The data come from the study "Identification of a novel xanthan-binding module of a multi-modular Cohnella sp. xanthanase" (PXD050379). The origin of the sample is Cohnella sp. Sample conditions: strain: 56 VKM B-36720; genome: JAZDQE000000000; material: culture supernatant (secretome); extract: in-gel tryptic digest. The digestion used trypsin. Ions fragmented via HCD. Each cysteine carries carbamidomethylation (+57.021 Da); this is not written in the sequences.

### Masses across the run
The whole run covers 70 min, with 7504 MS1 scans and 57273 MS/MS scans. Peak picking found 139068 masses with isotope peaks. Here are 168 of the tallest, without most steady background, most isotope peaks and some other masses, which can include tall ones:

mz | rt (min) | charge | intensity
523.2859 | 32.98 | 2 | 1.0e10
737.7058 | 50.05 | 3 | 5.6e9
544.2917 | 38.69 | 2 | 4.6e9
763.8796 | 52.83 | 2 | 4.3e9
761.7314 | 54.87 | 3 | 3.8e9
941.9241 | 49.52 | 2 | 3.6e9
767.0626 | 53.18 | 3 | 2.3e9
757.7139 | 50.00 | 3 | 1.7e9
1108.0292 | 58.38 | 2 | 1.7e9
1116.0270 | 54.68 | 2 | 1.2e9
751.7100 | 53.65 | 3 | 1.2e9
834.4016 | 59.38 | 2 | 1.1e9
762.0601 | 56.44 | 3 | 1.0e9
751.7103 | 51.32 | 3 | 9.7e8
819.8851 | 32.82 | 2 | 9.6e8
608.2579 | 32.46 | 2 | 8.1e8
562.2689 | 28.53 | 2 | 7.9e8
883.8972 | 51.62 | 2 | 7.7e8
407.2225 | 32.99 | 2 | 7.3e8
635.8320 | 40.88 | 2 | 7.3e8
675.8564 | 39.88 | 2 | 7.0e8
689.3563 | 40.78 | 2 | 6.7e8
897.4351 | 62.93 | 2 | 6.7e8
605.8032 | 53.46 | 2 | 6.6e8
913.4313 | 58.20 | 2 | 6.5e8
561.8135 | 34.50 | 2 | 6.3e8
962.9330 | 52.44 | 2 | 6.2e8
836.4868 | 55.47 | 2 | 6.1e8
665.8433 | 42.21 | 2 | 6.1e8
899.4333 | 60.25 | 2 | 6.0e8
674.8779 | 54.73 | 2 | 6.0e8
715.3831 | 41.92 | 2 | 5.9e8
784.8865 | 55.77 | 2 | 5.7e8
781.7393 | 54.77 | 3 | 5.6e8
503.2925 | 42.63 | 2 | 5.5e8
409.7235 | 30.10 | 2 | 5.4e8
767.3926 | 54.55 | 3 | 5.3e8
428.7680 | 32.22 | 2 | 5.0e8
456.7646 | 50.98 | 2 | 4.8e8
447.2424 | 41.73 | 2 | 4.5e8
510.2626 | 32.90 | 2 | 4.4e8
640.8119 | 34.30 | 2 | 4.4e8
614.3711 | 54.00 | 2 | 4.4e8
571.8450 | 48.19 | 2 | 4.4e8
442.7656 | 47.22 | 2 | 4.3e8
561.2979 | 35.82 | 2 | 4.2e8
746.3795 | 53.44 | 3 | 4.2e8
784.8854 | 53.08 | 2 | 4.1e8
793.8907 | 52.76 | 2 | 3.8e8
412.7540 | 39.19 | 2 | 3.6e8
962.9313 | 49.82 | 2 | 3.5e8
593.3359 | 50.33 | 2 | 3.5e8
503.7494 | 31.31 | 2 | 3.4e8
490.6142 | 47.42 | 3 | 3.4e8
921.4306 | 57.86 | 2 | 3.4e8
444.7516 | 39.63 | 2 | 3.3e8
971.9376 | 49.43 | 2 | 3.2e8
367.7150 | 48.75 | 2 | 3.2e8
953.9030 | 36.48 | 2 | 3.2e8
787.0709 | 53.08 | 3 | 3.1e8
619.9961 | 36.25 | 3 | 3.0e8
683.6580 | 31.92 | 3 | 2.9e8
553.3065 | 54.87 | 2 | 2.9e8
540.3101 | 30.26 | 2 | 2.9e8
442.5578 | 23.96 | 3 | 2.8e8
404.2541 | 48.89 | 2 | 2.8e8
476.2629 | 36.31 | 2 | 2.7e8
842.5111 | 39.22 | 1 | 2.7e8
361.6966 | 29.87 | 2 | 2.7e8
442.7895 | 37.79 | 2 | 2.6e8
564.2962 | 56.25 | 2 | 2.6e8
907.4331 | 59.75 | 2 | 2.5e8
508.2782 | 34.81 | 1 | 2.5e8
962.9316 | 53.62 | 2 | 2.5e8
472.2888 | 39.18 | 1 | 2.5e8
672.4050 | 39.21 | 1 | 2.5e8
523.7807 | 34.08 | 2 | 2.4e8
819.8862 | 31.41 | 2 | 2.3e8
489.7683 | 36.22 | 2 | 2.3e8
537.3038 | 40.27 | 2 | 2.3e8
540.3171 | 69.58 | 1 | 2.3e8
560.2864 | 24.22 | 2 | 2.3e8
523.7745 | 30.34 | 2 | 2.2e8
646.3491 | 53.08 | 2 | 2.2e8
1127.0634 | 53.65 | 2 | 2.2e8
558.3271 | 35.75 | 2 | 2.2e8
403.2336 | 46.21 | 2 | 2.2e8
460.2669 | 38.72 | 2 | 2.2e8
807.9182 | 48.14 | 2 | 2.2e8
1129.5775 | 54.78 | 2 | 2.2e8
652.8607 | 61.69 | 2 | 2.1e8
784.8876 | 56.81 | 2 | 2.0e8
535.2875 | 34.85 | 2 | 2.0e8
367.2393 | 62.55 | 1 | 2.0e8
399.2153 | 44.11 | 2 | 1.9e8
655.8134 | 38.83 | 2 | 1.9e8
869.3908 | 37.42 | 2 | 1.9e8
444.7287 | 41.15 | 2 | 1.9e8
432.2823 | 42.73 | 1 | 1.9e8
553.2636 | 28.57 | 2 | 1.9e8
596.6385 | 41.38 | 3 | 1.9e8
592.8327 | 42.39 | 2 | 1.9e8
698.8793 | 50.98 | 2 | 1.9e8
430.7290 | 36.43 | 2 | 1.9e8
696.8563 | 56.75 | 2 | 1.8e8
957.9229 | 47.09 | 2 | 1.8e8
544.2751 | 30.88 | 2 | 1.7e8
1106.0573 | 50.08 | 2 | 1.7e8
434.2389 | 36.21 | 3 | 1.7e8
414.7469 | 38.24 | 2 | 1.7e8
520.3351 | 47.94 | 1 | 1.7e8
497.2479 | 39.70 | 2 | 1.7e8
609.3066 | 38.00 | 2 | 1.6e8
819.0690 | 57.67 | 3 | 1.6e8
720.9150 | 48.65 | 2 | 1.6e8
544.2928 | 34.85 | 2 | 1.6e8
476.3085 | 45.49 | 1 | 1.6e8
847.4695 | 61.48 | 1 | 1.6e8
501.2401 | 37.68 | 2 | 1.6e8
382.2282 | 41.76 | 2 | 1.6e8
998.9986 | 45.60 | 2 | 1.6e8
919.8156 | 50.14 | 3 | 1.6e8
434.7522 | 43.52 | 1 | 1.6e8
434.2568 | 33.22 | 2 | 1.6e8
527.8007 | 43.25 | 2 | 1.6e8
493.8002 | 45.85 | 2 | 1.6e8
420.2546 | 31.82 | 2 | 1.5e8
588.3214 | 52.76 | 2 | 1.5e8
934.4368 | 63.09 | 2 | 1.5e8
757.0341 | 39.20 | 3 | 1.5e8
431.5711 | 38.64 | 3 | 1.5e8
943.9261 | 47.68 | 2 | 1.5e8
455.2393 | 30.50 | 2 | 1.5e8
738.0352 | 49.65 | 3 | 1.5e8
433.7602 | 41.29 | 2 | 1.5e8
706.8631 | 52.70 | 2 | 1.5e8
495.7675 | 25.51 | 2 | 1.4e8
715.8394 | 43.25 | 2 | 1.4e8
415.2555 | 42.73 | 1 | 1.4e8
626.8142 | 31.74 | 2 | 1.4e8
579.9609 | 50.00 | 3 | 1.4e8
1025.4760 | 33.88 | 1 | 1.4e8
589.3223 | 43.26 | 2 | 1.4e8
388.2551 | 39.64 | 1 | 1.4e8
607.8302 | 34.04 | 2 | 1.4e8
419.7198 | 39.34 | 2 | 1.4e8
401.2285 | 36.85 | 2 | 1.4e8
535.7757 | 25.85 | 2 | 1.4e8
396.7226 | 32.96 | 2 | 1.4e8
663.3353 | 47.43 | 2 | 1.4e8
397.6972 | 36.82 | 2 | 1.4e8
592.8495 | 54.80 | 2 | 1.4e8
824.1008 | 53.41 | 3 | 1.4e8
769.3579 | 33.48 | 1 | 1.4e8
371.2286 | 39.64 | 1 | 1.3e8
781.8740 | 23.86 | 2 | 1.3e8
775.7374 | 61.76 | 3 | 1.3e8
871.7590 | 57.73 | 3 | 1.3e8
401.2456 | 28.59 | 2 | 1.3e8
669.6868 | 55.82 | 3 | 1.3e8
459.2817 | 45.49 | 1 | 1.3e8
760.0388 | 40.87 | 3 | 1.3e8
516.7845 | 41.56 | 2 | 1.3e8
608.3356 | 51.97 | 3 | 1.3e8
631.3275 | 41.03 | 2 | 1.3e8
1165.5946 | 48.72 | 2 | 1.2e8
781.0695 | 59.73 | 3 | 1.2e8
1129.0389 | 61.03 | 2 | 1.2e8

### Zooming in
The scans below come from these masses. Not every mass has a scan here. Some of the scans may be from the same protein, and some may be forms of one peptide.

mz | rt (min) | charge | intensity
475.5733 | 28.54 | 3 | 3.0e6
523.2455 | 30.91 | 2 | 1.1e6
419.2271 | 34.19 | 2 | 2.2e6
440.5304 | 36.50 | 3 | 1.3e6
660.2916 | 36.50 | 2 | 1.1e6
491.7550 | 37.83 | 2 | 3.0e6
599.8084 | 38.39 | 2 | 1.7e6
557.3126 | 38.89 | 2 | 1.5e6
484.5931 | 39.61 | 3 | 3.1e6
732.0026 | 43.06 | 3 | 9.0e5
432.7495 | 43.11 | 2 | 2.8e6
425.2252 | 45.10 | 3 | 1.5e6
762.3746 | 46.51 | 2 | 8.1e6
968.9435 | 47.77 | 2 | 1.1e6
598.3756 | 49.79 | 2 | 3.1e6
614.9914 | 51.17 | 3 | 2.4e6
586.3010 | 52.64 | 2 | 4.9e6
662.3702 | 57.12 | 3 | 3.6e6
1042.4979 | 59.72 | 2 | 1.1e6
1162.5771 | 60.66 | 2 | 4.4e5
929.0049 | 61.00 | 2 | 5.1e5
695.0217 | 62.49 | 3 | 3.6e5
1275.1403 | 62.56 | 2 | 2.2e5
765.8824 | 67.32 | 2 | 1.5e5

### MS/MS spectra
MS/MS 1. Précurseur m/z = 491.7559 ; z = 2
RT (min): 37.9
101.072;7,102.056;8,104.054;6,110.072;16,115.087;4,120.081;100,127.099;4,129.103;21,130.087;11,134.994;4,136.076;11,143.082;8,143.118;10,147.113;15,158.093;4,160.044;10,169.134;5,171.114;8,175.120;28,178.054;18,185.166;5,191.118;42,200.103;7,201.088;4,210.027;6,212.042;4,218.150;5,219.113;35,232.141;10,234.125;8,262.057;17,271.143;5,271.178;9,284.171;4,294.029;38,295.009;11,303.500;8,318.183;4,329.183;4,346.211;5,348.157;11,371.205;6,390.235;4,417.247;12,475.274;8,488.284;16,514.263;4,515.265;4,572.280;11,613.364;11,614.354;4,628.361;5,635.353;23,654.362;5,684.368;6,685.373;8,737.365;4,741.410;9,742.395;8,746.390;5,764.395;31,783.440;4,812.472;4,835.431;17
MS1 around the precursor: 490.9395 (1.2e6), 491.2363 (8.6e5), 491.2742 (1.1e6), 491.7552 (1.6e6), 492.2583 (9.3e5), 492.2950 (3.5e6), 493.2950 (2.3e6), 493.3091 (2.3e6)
Candidate: FAEFAAQAK
Reliability: firm, 99%
From: VWA domain-containing protein (KB449_22280, A0ABT6TLJ3, Cohnella hashimotonis)
Peak annotations: 101.072 = imm. Q, 102.056 = imm. E, 115.087 = internal-AA-CO, 120.081 = imm. F, 129.103 = y1-H2O, 130.087 = y1-NH3, 143.082 = internal-AA, 147.113 = y1, 191.118 = a2, 200.103 = internal-AQ, 201.088 = internal-AE, 218.150 = y2, 219.113 = b2, 271.143 = internal-AAQ, 318.183 = y6^2+, 329.183 = y3-NH3, 346.211 = y3, 348.157 = b3, 417.247 = y4, 488.284 = y5, 635.353 = y6, 746.390 = y7-H2O, 764.395 = y7, 835.431 = y8

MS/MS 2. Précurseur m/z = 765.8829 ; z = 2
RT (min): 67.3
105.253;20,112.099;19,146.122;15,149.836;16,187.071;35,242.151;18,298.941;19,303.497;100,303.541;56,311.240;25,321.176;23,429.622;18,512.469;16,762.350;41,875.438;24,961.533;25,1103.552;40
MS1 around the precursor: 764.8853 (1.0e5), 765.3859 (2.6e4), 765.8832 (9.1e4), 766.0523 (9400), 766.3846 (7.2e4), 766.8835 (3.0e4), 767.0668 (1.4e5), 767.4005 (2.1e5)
Candidate: DALQDLLMFYSSK
Reliability: good, 90%
From: Chaperone protein HtpG (htpG, A0ABT6TJ15, Cohnella hashimotonis)
Peak annotations: 187.071 = b2, 321.176 = y3, 762.350 = y6, 875.438 = y7, 1103.552 = y9

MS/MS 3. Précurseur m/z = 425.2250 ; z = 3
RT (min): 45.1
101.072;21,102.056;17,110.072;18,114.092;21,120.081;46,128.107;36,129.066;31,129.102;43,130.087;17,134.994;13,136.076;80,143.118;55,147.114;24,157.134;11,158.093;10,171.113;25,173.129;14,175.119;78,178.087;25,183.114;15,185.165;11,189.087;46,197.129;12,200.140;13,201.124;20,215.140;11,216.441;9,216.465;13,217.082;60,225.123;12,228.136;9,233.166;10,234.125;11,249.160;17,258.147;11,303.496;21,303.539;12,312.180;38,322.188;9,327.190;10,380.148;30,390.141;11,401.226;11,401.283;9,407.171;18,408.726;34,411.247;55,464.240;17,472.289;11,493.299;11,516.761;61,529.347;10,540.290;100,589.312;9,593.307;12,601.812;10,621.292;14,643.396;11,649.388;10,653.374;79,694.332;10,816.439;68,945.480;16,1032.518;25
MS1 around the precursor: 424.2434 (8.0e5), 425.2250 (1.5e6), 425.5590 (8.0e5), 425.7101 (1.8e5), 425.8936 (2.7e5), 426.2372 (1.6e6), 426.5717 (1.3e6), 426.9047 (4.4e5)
Candidate: AGISEYLEVHR
Reliability: firm, 99%
From: Aminodeoxyfutalosine synthase (mqnE, A0ABT6TD64, Cohnella hashimotonis)
Peak annotations: 101.072 = a2, 102.056 = imm. E, 110.072 = imm. H, 129.066 = b2, 136.076 = imm. Y, 143.118 = internal-GI-CO, 158.093 = y1-NH3, 171.113 = internal-GI, 173.129 = internal-IS-CO, 175.119 = y1, 183.114 = internal-IS-H2O, 189.087 = internal-SE-CO, 201.124 = internal-IS, 217.082 = internal-SE, 258.147 = internal-GIS, 312.180 = y2, 327.190 = y5^2+, 380.148 = internal-SEY, 408.726 = y6^2+, 411.247 = y3, 464.240 = y7-H2O^2+, 516.761 = y8^2+, 540.290 = y4, 601.812 = y10^2+, 621.292 = b6, 653.374 = y5, 816.439 = y6, 945.480 = y7, 1032.518 = y8

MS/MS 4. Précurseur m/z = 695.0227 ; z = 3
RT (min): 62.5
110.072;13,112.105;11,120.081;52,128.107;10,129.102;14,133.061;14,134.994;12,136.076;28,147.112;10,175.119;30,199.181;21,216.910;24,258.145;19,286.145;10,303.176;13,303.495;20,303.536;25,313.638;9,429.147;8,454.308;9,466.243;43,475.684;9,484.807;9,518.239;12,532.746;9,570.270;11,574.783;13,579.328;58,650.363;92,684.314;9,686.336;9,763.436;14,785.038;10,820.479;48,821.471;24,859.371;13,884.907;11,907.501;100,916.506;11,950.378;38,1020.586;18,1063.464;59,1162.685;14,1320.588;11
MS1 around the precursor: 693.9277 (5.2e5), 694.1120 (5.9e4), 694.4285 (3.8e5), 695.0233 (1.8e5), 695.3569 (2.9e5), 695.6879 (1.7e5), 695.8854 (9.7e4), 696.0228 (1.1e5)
Candidate: DGLFHYGCLLSGLALYQR
Reliability: firm, 99%
From: PilZ domain-containing protein (KB449_19835, A0ABT6TKY5, Cohnella hashimotonis)
Peak annotations: 110.072 = imm. H, 120.081 = imm. F, 136.076 = imm. Y, 175.119 = y1, 258.145 = a3, 286.145 = b3, 303.176 = y2, 466.243 = y3, 570.270 = b5, 579.328 = y4, 650.363 = y5, 763.436 = y6, 820.479 = y7, 907.501 = y8, 950.378 = b8, 1020.586 = y9, 1063.464 = b9, 1320.588 = b12

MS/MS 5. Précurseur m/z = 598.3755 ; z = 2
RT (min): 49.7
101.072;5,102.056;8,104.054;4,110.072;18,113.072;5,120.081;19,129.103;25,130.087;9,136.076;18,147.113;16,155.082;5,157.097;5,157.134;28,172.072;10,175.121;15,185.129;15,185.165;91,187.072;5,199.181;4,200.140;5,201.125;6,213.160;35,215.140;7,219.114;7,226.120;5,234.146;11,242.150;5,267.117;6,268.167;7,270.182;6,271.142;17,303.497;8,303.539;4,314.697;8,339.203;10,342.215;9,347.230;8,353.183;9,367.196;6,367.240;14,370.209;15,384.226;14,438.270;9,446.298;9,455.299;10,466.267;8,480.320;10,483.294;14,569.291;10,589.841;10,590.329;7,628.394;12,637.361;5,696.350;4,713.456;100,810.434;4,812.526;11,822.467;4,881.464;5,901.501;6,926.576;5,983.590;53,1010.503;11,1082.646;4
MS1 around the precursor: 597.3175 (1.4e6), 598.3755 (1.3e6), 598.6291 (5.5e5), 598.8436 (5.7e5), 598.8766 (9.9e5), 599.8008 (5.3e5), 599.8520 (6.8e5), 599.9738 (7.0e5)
Candidate: LVGNVPGIVISK
Reliability: firm, 99%
From: VWA domain-containing protein (KB449_22280, A0ABT6TLJ3, Cohnella hashimotonis)
Peak annotations: 129.103 = y1-H2O, 130.087 = y1-NH3, 147.113 = y1, 155.082 = internal-PG, 157.097 = internal-VG, 172.072 = internal-GN, 185.165 = a2, 201.125 = internal-IS, 213.160 = b2, 234.146 = y2, 268.167 = internal-PGI, 270.182 = b3, 271.142 = internal-VGN, 347.230 = y3, 367.196 = b4-NH3, 370.209 = internal-VGNV, 384.226 = b4, 446.298 = y4, 455.299 = a5, 466.267 = b5-NH3, 480.320 = internal-PGIVI, 483.294 = b5, 637.361 = b7, 713.456 = y7, 812.526 = y8, 926.576 = y9, 983.590 = y10

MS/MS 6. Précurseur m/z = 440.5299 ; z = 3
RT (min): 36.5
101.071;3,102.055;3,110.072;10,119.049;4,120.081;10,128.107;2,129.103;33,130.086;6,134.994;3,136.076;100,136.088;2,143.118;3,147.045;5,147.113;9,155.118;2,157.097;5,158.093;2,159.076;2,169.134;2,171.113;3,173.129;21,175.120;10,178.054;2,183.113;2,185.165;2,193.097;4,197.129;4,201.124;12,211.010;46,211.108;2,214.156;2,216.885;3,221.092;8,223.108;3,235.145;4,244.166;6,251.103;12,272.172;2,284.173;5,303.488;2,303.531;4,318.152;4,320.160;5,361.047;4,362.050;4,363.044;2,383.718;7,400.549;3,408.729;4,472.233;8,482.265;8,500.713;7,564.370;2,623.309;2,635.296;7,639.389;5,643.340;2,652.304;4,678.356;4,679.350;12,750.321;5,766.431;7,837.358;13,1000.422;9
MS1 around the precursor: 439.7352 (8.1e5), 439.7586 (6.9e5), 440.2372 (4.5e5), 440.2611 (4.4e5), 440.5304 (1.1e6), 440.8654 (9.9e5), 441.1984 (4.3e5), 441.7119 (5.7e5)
Candidate: YGVYSDYGMHK
Reliability: firm, 99%
From: Chaperone protein HtpG (htpG, A0ABT6TJ15, Cohnella hashimotonis)
Peak annotations: 110.072 = imm. H, 129.103 = y1-H2O, 130.086 = y1-NH3, 136.076 = imm. Y, 147.113 = y1, 157.097 = internal-GV, 193.097 = a2, 221.092 = b2, 223.108 = internal-YS-CO, 251.103 = internal-YS, 284.173 = y2, 318.152 = y5^2+, 320.160 = b3, 472.233 = y4, 500.713 = y8^2+, 635.296 = y5, 750.321 = y6, 837.358 = y7, 1000.422 = y8

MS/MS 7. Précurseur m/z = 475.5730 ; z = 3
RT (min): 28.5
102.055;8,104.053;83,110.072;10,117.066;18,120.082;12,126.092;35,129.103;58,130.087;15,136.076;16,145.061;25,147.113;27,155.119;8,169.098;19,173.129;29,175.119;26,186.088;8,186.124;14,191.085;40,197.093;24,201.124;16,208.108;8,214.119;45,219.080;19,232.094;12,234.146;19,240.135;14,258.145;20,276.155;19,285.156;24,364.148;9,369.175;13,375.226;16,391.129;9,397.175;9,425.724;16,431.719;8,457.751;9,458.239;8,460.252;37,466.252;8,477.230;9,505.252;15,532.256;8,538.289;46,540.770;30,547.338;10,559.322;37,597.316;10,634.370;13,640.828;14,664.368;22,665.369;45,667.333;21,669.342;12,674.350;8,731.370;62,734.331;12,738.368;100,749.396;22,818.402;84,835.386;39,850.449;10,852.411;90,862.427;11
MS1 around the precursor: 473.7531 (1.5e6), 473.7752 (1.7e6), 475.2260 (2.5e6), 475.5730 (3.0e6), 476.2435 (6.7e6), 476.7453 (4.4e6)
Candidate: SGSLAFKQENESK
Reliability: firm, 99%
From: Chaperone protein HtpG (htpG, A0ABT6TJ15, Cohnella hashimotonis)
Peak annotations: 102.055 = imm. E, 117.066 = a2, 120.082 = imm. F, 129.103 = y1-H2O, 130.087 = y1-NH3, 145.061 = b2, 147.113 = y1, 232.094 = b3, 234.146 = y2, 431.719 = y7^2+, 477.230 = y4, 505.252 = y8^2+, 532.256 = y9-NH3^2+, 540.770 = y9^2+, 597.316 = y10^2+, 640.828 = y11^2+, 669.342 = y12^2+, 674.350 = b7-NH3, 734.331 = y6, 862.427 = y7

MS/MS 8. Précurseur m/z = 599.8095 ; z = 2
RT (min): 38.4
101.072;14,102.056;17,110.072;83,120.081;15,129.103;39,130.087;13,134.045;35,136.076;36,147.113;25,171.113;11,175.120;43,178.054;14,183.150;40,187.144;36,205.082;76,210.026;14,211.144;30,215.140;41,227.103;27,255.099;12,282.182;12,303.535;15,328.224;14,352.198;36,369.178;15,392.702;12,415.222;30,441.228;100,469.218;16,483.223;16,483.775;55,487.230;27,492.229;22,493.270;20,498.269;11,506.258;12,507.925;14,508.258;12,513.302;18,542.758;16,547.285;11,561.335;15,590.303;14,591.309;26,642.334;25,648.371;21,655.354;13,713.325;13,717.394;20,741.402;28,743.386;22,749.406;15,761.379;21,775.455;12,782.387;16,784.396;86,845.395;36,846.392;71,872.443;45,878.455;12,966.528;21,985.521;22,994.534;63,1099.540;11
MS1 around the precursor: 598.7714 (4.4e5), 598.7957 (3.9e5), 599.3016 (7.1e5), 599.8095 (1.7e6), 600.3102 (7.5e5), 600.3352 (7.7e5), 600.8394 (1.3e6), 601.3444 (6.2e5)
Candidate: unassigned

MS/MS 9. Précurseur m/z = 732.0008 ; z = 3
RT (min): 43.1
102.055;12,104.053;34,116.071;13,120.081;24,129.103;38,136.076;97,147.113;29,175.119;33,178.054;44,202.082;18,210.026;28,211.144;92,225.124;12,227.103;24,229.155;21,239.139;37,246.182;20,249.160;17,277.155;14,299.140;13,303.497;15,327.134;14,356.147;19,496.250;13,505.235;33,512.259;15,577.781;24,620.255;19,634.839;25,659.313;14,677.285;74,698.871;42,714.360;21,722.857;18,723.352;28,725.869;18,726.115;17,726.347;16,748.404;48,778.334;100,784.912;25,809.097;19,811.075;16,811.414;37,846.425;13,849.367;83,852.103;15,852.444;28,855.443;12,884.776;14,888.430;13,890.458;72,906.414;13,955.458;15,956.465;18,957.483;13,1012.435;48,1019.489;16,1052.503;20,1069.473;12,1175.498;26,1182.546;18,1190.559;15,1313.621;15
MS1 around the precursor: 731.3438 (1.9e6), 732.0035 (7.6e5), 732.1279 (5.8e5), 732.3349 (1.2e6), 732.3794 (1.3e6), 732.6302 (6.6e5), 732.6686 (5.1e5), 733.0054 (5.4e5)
Candidate: none found

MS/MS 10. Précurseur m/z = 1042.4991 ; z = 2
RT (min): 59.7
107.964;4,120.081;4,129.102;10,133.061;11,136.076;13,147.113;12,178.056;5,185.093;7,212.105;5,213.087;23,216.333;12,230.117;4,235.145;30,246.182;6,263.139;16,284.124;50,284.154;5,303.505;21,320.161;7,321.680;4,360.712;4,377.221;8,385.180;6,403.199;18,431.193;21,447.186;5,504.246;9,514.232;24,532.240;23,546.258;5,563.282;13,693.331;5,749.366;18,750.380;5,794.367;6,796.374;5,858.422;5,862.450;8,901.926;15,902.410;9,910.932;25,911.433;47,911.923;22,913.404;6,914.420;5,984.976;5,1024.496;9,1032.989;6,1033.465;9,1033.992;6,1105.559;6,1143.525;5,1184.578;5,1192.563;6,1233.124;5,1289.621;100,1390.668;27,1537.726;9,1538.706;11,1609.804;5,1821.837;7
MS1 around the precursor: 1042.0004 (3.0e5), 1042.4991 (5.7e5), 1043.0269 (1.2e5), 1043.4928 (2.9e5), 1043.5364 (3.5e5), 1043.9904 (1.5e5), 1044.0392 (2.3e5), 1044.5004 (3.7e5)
Candidate: YVPDAFTPSNELWGEMVK at M+1
Reliability: firm, 99%
From: VWA domain-containing protein (KB449_22280, A0ABT6TLJ3, Cohnella hashimotonis)
Peak annotations: 120.081 = imm. F, 129.102 = y1-H2O, 136.076 = imm. Y, 147.113 = y1, 185.093 = internal-PS, 213.087 = internal-PD, 235.145 = a2, 246.182 = y2, 263.139 = b2, 284.124 = internal-PDA, 320.161 = internal-AFT, 377.221 = y3, 431.193 = internal-PDAF, 532.240 = internal-PDAFT, 546.258 = b5, 563.282 = y5, 693.331 = b6, 749.366 = y6, 794.367 = b7, 796.374 = y14-NH3^2+, 862.450 = y7, 901.926 = y16-H2O^2+, 902.410 = y16-NH3^2+, 910.932 = y16^2+, 911.433 = y16^2+ M+1, 1032.989 = parent-H2O^2+, 1033.465 = parent-NH3^2+, 1192.563 = y10, 1289.621 = y11, 1390.668 = y12, 1537.726 = y13

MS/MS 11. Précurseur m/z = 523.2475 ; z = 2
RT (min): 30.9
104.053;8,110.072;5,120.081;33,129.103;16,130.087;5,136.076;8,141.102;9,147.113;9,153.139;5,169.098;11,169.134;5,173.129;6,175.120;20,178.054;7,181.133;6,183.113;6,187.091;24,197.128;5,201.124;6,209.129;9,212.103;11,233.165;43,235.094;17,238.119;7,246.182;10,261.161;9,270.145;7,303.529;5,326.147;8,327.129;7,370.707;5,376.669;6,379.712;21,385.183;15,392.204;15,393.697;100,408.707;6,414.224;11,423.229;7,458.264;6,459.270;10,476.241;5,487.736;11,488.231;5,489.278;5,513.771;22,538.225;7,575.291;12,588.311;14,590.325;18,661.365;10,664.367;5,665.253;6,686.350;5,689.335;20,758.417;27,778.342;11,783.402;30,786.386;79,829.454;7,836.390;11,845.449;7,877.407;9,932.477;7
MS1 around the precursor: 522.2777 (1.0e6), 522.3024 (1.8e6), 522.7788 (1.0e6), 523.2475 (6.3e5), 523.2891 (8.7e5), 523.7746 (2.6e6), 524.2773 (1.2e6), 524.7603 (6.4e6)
Candidate: MMPNNPDVK
Reliability: good, 90%
From: Chaperone protein HtpG (htpG, A0ABT6TJ15, Cohnella hashimotonis)
Peak annotations: 104.053 = imm. M, 129.103 = y1-H2O, 130.087 = y1-NH3, 147.113 = y1, 235.094 = a2, 246.182 = y2, 392.204 = y7^2+, 458.264 = y4, 686.350 = y6, 783.402 = y7
Likely co-fragmented peptide: LSSPATLNSR (2+), giving 175.120 = y1, 201.124 = b2, 489.278 = y4, 590.325 = y5, 661.365 = y6, 758.417 = y7, 845.449 = y8, 932.477 = y9

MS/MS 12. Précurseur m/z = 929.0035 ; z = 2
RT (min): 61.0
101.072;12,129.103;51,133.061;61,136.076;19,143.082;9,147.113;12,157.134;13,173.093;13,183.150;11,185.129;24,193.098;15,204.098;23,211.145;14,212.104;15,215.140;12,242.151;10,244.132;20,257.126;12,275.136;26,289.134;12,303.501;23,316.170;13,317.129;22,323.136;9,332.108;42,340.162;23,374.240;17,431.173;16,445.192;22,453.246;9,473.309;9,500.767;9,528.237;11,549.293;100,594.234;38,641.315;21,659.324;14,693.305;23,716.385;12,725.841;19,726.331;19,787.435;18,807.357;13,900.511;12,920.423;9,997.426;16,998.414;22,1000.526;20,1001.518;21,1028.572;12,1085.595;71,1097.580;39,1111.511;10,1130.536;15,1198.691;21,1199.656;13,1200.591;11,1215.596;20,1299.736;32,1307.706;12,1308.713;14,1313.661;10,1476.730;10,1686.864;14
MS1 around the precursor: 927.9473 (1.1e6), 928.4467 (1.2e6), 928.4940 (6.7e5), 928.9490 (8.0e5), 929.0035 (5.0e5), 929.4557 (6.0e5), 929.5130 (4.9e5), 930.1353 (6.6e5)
Candidate: SEDLLTIGQLANEVNLK
Reliability: firm, 99%
From: Aminodeoxyfutalosine synthase (mqnE, A0ABT6TD64, Cohnella hashimotonis)
Peak annotations: 101.072 = imm. Q, 129.103 = y1-H2O, 147.113 = y1, 332.108 = b3, 374.240 = y3, 445.192 = b4, 473.309 = y4, 641.315 = b6-H2O, 659.324 = b6, 716.385 = y6, 787.435 = y7, 900.511 = y8, 1028.572 = y9, 1085.595 = y10, 1198.691 = y11, 1299.736 = y12

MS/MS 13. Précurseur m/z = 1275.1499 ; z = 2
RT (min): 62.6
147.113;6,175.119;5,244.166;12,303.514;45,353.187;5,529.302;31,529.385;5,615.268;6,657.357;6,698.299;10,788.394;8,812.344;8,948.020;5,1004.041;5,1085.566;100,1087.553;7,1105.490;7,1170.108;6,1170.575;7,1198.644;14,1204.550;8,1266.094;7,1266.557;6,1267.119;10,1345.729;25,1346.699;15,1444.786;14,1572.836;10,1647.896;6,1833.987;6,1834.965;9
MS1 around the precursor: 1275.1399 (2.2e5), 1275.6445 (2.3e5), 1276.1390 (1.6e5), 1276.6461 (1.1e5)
Candidate: ELQDETGGFQVFIPLSMQPTSPK
Reliability: good, 90%
From: Aminodeoxyfutalosine synthase (mqnE, A0ABT6TD64, Cohnella hashimotonis)
Peak annotations: 147.113 = y1, 244.166 = y2, 353.187 = b3-H2O, 529.302 = y5, 615.268 = b5, 657.357 = y6, 698.299 = b6-H2O, 788.394 = y7, 812.344 = b8-H2O, 1085.566 = y10, 1105.490 = b10, 1198.644 = y11, 1204.550 = b11, 1345.729 = y12, 1444.786 = y13, 1572.836 = y14, 1833.987 = y17

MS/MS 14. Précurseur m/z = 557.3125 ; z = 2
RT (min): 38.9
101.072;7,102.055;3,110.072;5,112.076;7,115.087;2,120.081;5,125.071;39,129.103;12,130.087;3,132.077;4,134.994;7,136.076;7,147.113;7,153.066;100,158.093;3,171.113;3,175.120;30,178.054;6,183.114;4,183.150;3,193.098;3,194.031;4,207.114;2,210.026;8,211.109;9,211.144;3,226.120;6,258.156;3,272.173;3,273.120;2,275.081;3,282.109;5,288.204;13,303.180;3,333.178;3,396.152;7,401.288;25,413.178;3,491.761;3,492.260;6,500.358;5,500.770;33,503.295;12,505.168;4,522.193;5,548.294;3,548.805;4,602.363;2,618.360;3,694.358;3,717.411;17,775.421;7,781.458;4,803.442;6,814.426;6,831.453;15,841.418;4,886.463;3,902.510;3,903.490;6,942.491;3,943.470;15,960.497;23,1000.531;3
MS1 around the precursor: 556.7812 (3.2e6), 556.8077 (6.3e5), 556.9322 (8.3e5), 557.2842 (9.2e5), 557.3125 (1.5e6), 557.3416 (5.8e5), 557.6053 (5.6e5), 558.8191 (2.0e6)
Candidate: LPQTELVADK
Reliability: firm, 99%
From: Chaperone protein HtpG (htpG, A0ABT6TJ15, Cohnella hashimotonis)
Peak annotations: 101.072 = imm. Q, 102.055 = imm. E, 129.103 = y1-H2O, 130.087 = y1-NH3, 147.113 = y1, 183.150 = a2, 211.144 = b2, 333.178 = y3, 491.761 = y9-H2O^2+, 492.260 = y9-NH3^2+, 500.770 = y9^2+, 548.805 = parent-NH3^2+, 775.421 = y7, 886.463 = y8-NH3, 903.490 = y8, 1000.531 = y9

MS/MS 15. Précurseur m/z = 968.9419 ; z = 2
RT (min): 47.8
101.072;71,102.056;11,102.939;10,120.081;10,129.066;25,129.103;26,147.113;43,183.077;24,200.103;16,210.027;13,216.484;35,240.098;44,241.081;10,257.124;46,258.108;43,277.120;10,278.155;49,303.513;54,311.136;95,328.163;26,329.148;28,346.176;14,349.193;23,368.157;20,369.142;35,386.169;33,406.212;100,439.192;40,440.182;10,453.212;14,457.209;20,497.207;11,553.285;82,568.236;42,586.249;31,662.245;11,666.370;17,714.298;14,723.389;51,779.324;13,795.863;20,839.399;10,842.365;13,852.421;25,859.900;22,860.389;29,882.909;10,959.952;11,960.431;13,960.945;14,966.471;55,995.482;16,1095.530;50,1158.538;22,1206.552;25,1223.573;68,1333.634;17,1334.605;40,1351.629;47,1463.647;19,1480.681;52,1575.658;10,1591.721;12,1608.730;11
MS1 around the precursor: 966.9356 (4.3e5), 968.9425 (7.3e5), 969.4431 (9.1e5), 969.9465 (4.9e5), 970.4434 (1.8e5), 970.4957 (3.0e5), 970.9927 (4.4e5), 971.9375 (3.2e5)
Candidate: EAQQEQQENEGLFGAMK
Reliability: firm, 98%
From: Chaperone protein HtpG (htpG, A0ABT6TJ15, Cohnella hashimotonis)
Peak annotations: 101.072 = imm. Q, 102.056 = a1, 120.081 = imm. F, 129.066 = internal-GA, 129.103 = y1-H2O, 147.113 = y1, 183.077 = b2-H2O, 200.103 = internal-AQ, 240.098 = internal-QE-H2O, 257.124 = internal-QQ, 258.108 = internal-QE, 278.155 = y2, 311.136 = b3-H2O, 328.163 = internal-AQQ, 329.148 = b3, 349.193 = y3, 368.157 = internal-QQE-H2O, 386.169 = internal-QQE, 406.212 = y4, 439.192 = b4-H2O, 440.182 = b4-NH3, 457.209 = b4, 553.285 = y5, 568.236 = b5-H2O, 586.249 = b5, 666.370 = y6, 714.298 = b6, 723.389 = y7, 795.863 = y14-H2O^2+, 842.365 = b7, 852.421 = y8, 859.900 = y15-H2O^2+, 860.389 = y15-NH3^2+, 959.952 = parent-H2O^2+, 960.431 = parent-NH3^2+, 966.471 = y9, 1095.530 = y10, 1206.552 = y11-NH3, 1223.573 = y11, 1333.634 = y12-H2O, 1334.605 = y12-NH3, 1351.629 = y12, 1463.647 = y13-NH3, 1480.681 = y13, 1591.721 = y14-NH3, 1608.730 = y14

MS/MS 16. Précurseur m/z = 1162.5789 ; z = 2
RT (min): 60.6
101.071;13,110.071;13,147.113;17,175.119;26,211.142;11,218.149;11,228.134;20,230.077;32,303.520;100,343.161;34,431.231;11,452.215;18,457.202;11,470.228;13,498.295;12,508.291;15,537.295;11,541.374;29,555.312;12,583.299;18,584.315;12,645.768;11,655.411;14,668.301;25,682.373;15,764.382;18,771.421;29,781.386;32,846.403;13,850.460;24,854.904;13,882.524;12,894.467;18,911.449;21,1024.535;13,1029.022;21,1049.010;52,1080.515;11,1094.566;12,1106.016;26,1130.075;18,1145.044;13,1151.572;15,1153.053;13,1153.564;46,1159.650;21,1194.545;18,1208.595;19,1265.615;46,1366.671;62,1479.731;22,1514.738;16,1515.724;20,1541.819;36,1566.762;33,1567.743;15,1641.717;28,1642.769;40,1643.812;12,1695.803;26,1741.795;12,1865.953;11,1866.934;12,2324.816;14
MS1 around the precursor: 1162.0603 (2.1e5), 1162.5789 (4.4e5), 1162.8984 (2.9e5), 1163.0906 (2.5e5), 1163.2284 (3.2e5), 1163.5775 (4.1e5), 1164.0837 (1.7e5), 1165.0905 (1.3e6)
Candidate: LMDVGLESLTGGGAEILSDQYR
Reliability: firm, 99%
From: Aminodeoxyfutalosine synthase (mqnE, A0ABT6TD64, Cohnella hashimotonis)
Peak annotations: 101.071 = imm. Q, 175.119 = y1, 668.301 = y5, 781.386 = y6, 894.467 = y7, 1094.566 = y9, 1106.016 = y21^2+, 1151.572 = y10, 1153.564 = parent-H2O^2+, 1208.595 = y11, 1265.615 = y12, 1366.671 = y13, 1479.731 = y14, 1566.762 = y15, 1695.803 = y16, 1865.953 = y18

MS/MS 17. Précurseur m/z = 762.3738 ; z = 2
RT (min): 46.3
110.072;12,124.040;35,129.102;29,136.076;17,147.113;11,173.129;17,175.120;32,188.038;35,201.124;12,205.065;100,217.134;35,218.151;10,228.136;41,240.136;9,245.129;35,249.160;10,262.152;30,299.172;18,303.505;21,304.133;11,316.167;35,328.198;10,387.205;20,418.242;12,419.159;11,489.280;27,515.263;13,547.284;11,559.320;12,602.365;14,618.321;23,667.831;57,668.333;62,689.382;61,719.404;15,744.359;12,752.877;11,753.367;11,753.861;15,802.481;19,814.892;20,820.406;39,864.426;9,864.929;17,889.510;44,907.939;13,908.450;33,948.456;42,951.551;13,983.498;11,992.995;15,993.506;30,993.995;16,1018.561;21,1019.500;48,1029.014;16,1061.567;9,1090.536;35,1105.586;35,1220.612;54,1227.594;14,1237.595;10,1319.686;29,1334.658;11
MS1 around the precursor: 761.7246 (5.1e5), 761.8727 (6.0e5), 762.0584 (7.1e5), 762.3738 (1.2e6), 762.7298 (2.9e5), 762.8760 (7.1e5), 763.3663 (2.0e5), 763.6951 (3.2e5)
Candidate: GM[+15.9949]VDSESLSLNISR
Reliability: firm, 99%
From: Chaperone protein HtpG (htpG, A0ABT6TJ15, Cohnella hashimotonis)
Peak annotations: 175.120 = y1, 205.065 = b2, 240.136 = b3-CH4SO, 262.152 = y2, 304.133 = b3, 419.159 = b4, 489.280 = y4, 602.365 = y5, 753.367 = parent-H2O^2+, 753.861 = parent-NH3^2+, 802.481 = y7, 889.510 = y8, 1018.561 = y9, 1105.586 = y10, 1220.612 = y11, 1319.686 = y12

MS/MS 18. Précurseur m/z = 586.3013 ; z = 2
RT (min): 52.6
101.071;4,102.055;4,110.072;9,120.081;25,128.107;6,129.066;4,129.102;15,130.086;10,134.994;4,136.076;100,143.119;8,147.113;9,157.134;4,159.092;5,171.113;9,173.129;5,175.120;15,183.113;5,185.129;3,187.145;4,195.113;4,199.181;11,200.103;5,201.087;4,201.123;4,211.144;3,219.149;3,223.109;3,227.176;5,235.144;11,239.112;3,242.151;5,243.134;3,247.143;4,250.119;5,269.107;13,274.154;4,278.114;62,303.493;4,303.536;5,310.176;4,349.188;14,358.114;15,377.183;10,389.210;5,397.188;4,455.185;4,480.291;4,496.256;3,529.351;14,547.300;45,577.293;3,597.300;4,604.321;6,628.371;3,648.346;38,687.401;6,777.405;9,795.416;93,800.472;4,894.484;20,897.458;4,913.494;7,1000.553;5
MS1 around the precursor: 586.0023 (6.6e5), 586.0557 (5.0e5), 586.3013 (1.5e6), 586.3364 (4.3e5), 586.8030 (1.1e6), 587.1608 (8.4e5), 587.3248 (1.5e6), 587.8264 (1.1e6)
Candidate: GGYVFTPFGAR
Reliability: firm, 99%
From: VWA domain-containing protein (KB449_22280, A0ABT6TLJ3, Cohnella hashimotonis)
Peak annotations: 101.071 = internal-GA-CO, 120.081 = imm. F, 129.066 = internal-GA, 136.076 = imm. Y, 175.120 = y1, 219.149 = internal-VF-CO, 247.143 = internal-VF, 250.119 = a3, 274.154 = y5^2+, 278.114 = b3, 349.188 = a4, 377.183 = b4, 389.210 = y7-H2O^2+, 547.300 = y5, 577.293 = parent-H2O^2+, 648.346 = y6, 777.405 = y7-H2O, 795.416 = y7, 894.484 = y8

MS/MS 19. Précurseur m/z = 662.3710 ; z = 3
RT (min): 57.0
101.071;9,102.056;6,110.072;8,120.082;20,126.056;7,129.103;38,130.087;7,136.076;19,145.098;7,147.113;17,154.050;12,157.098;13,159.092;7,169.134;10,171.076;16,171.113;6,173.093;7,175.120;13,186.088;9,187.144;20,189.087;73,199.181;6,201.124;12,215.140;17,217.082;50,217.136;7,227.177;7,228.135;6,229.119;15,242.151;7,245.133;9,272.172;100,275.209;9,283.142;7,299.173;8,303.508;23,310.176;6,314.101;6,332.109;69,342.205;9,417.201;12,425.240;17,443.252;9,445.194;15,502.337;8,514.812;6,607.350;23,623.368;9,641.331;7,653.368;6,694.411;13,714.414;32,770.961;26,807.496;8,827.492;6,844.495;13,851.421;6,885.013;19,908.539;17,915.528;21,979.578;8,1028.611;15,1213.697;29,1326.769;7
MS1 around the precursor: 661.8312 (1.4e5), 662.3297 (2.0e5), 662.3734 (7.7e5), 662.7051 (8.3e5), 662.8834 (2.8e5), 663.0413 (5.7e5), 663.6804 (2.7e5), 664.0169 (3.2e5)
Against scan 12, the neutral mass is about 128.10 Da heavier. The peaks in common include scan 12's b3, b4 and y1. Moved by the same mass: scan 12's y3 to 502.337 (y4 here), y6 to 844.495 (y7 here), y7 to 915.528 (y8 here), y8 to 1028.611 (y9 here), y10 to 1213.697 (y11 here).
Candidate: SEDLLTIGQLANEVNLKK
Reliability: firm, 99%
From: Aminodeoxyfutalosine synthase (mqnE, A0ABT6TD64, Cohnella hashimotonis)
Peak annotations: 101.071 = imm. Q, 102.056 = imm. E, 129.103 = y1-H2O, 130.087 = y1-NH3, 147.113 = y1, 171.113 = internal-IG, 186.088 = internal-GQ, 187.144 = internal-LT-CO, 189.087 = a2, 199.181 = internal-LL-CO, 201.124 = internal-DL-CO, 215.140 = internal-LT, 217.082 = b2, 227.177 = internal-LL, 228.135 = internal-NL, 229.119 = internal-DL, 242.151 = internal-QL, 275.209 = y2, 299.173 = internal-IGQ, 314.101 = b3-H2O, 332.109 = b3, 342.205 = internal-DLL, 417.201 = a4, 443.252 = internal-DLLT, 445.194 = b4, 502.337 = y4, 514.812 = y9^2+, 607.350 = y11^2+, 714.414 = y13^2+, 770.961 = y14^2+, 827.492 = y15^2+, 844.495 = y7, 885.013 = y16^2+, 915.528 = y8, 1028.611 = y9, 1213.697 = y11, 1326.769 = y12

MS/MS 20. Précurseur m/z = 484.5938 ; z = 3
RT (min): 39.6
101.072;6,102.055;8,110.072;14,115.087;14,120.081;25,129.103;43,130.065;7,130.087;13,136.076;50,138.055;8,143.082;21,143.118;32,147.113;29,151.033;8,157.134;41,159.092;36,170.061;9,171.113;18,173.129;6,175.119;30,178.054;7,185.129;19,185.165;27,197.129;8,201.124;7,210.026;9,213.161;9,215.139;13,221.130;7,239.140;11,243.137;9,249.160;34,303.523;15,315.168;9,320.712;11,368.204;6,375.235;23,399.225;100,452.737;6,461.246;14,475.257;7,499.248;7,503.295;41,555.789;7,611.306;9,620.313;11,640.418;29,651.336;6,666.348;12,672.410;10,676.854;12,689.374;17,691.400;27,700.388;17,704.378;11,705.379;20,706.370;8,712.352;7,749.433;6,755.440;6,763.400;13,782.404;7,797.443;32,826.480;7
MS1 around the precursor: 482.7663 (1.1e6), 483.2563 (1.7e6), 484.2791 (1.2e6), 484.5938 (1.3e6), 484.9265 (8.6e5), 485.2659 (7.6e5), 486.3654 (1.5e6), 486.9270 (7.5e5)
Candidate: VLEINTHHDVFK
Reliability: firm, 99%
From: Chaperone protein HtpG (htpG, A0ABT6TJ15, Cohnella hashimotonis)
Peak annotations: 102.055 = imm. E, 110.072 = imm. H, 120.081 = imm. F, 129.103 = y1-H2O, 130.087 = y1-NH3, 147.113 = y1, 185.165 = a2, 197.129 = y3^2+, 213.161 = b2, 499.248 = y8^2+, 555.789 = y9^2+, 611.306 = y10-H2O^2+, 620.313 = y10^2+, 676.854 = y11^2+, 782.404 = y6

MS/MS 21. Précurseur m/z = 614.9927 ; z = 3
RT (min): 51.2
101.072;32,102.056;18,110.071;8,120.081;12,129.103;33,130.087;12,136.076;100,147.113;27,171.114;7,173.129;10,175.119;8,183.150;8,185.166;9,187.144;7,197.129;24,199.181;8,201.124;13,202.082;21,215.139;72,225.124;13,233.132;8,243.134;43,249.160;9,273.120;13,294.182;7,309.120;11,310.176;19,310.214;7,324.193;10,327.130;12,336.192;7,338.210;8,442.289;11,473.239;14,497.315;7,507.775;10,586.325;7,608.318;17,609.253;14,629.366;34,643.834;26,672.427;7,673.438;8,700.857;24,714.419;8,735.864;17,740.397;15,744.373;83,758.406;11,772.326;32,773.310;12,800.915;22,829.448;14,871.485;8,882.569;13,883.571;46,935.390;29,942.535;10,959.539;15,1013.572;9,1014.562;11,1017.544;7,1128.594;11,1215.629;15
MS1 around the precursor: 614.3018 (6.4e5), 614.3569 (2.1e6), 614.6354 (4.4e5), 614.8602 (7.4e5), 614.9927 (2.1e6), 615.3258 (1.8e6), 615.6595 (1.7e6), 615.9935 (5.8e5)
Candidate: ELISNASDAIDKIYYK
Reliability: firm, 99%
From: Chaperone protein HtpG (htpG, A0ABT6TJ15, Cohnella hashimotonis)
Peak annotations: 102.056 = a1, 129.103 = y1-H2O, 130.087 = y1-NH3, 136.076 = imm. Y, 147.113 = y1, 173.129 = internal-IS-CO, 201.124 = internal-IS, 202.082 = internal-SN, 215.139 = a2, 225.124 = b2-H2O, 243.134 = b2, 273.120 = internal-SNA, 310.176 = y2, 338.210 = b3-H2O, 473.239 = y3, 586.325 = y4, 608.318 = y10^2+, 643.834 = y11^2+, 700.857 = y12^2+, 714.419 = y5, 735.864 = y13-NH3^2+, 744.373 = y13^2+, 800.915 = y14^2+, 829.448 = y6, 942.535 = y7, 1013.572 = y8, 1128.594 = y9, 1215.629 = y10

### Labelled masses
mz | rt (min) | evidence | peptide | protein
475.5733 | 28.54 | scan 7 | SGSLAFKQENESK | htpG
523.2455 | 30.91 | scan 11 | MMPNNPDVK | htpG
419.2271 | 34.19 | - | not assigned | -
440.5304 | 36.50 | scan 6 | YGVYSDYGMHK | htpG
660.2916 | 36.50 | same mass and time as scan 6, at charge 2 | YGVYSDYGMHK | htpG
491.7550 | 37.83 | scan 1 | FAEFAAQAK | VWA domain-containing protein (A0ABT6TLJ3)
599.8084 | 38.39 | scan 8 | not assigned | -
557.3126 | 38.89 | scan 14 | LPQTELVADK | htpG
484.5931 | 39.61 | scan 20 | VLEINTHHDVFK | htpG
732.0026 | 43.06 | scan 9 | not assigned | -
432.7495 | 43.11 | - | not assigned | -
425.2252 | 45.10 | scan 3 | AGISEYLEVHR | mqnE
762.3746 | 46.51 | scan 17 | GM[+15.9949]VDSESLSLNISR | htpG
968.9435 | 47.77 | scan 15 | EAQQEQQENEGLFGAMK | htpG
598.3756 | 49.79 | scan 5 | LVGNVPGIVISK | VWA domain-containing protein (A0ABT6TLJ3)
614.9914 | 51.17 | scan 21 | ELISNASDAIDKIYYK | htpG
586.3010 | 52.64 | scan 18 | GGYVFTPFGAR | VWA domain-containing protein (A0ABT6TLJ3)
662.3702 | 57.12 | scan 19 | SEDLLTIGQLANEVNLKK | mqnE
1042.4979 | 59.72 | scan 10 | YVPDAFTPSNELWGEMVK at M+1 | VWA domain-containing protein (A0ABT6TLJ3)
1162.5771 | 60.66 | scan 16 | LMDVGLESLTGGGAEILSDQYR | mqnE
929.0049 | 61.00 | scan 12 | SEDLLTIGQLANEVNLK | mqnE
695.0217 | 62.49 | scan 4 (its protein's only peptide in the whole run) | DGLFHYGCLLSGLALYQR | PilZ domain-containing protein (A0ABT6TKY5) (rests on one peptide)
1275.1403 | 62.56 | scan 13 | ELQDETGGFQVFIPLSMQPTSPK | mqnE
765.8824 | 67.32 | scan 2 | DALQDLLMFYSSK | htpG

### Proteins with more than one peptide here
- Scans 1, 5, 10 and 18: 4 peptides of VWA domain-containing protein (KB449_22280, A0ABT6TLJ3, Cohnella hashimotonis). These scans cover residues 153-170, 183-194, 303-313 and 335-343 of its 562 residues.
- Scans 2, 6, 7, 11, 14, 15, 17, 20 and 21: 9 peptides of Chaperone protein HtpG (htpG, A0ABT6TJ15, Cohnella hashimotonis). These scans cover residues 31-46, 97-109, 328-341, 389-412, 447-456, 501-517, 556-564 and 568-579 of its 626 residues.
- Scans 3, 12, 13, 16 and 19: 5 peptides of Aminodeoxyfutalosine synthase (mqnE, A0ABT6TD64, Cohnella hashimotonis). These scans cover residues 36-53, 170-191, 199-209 and 242-264 of its 367 residues.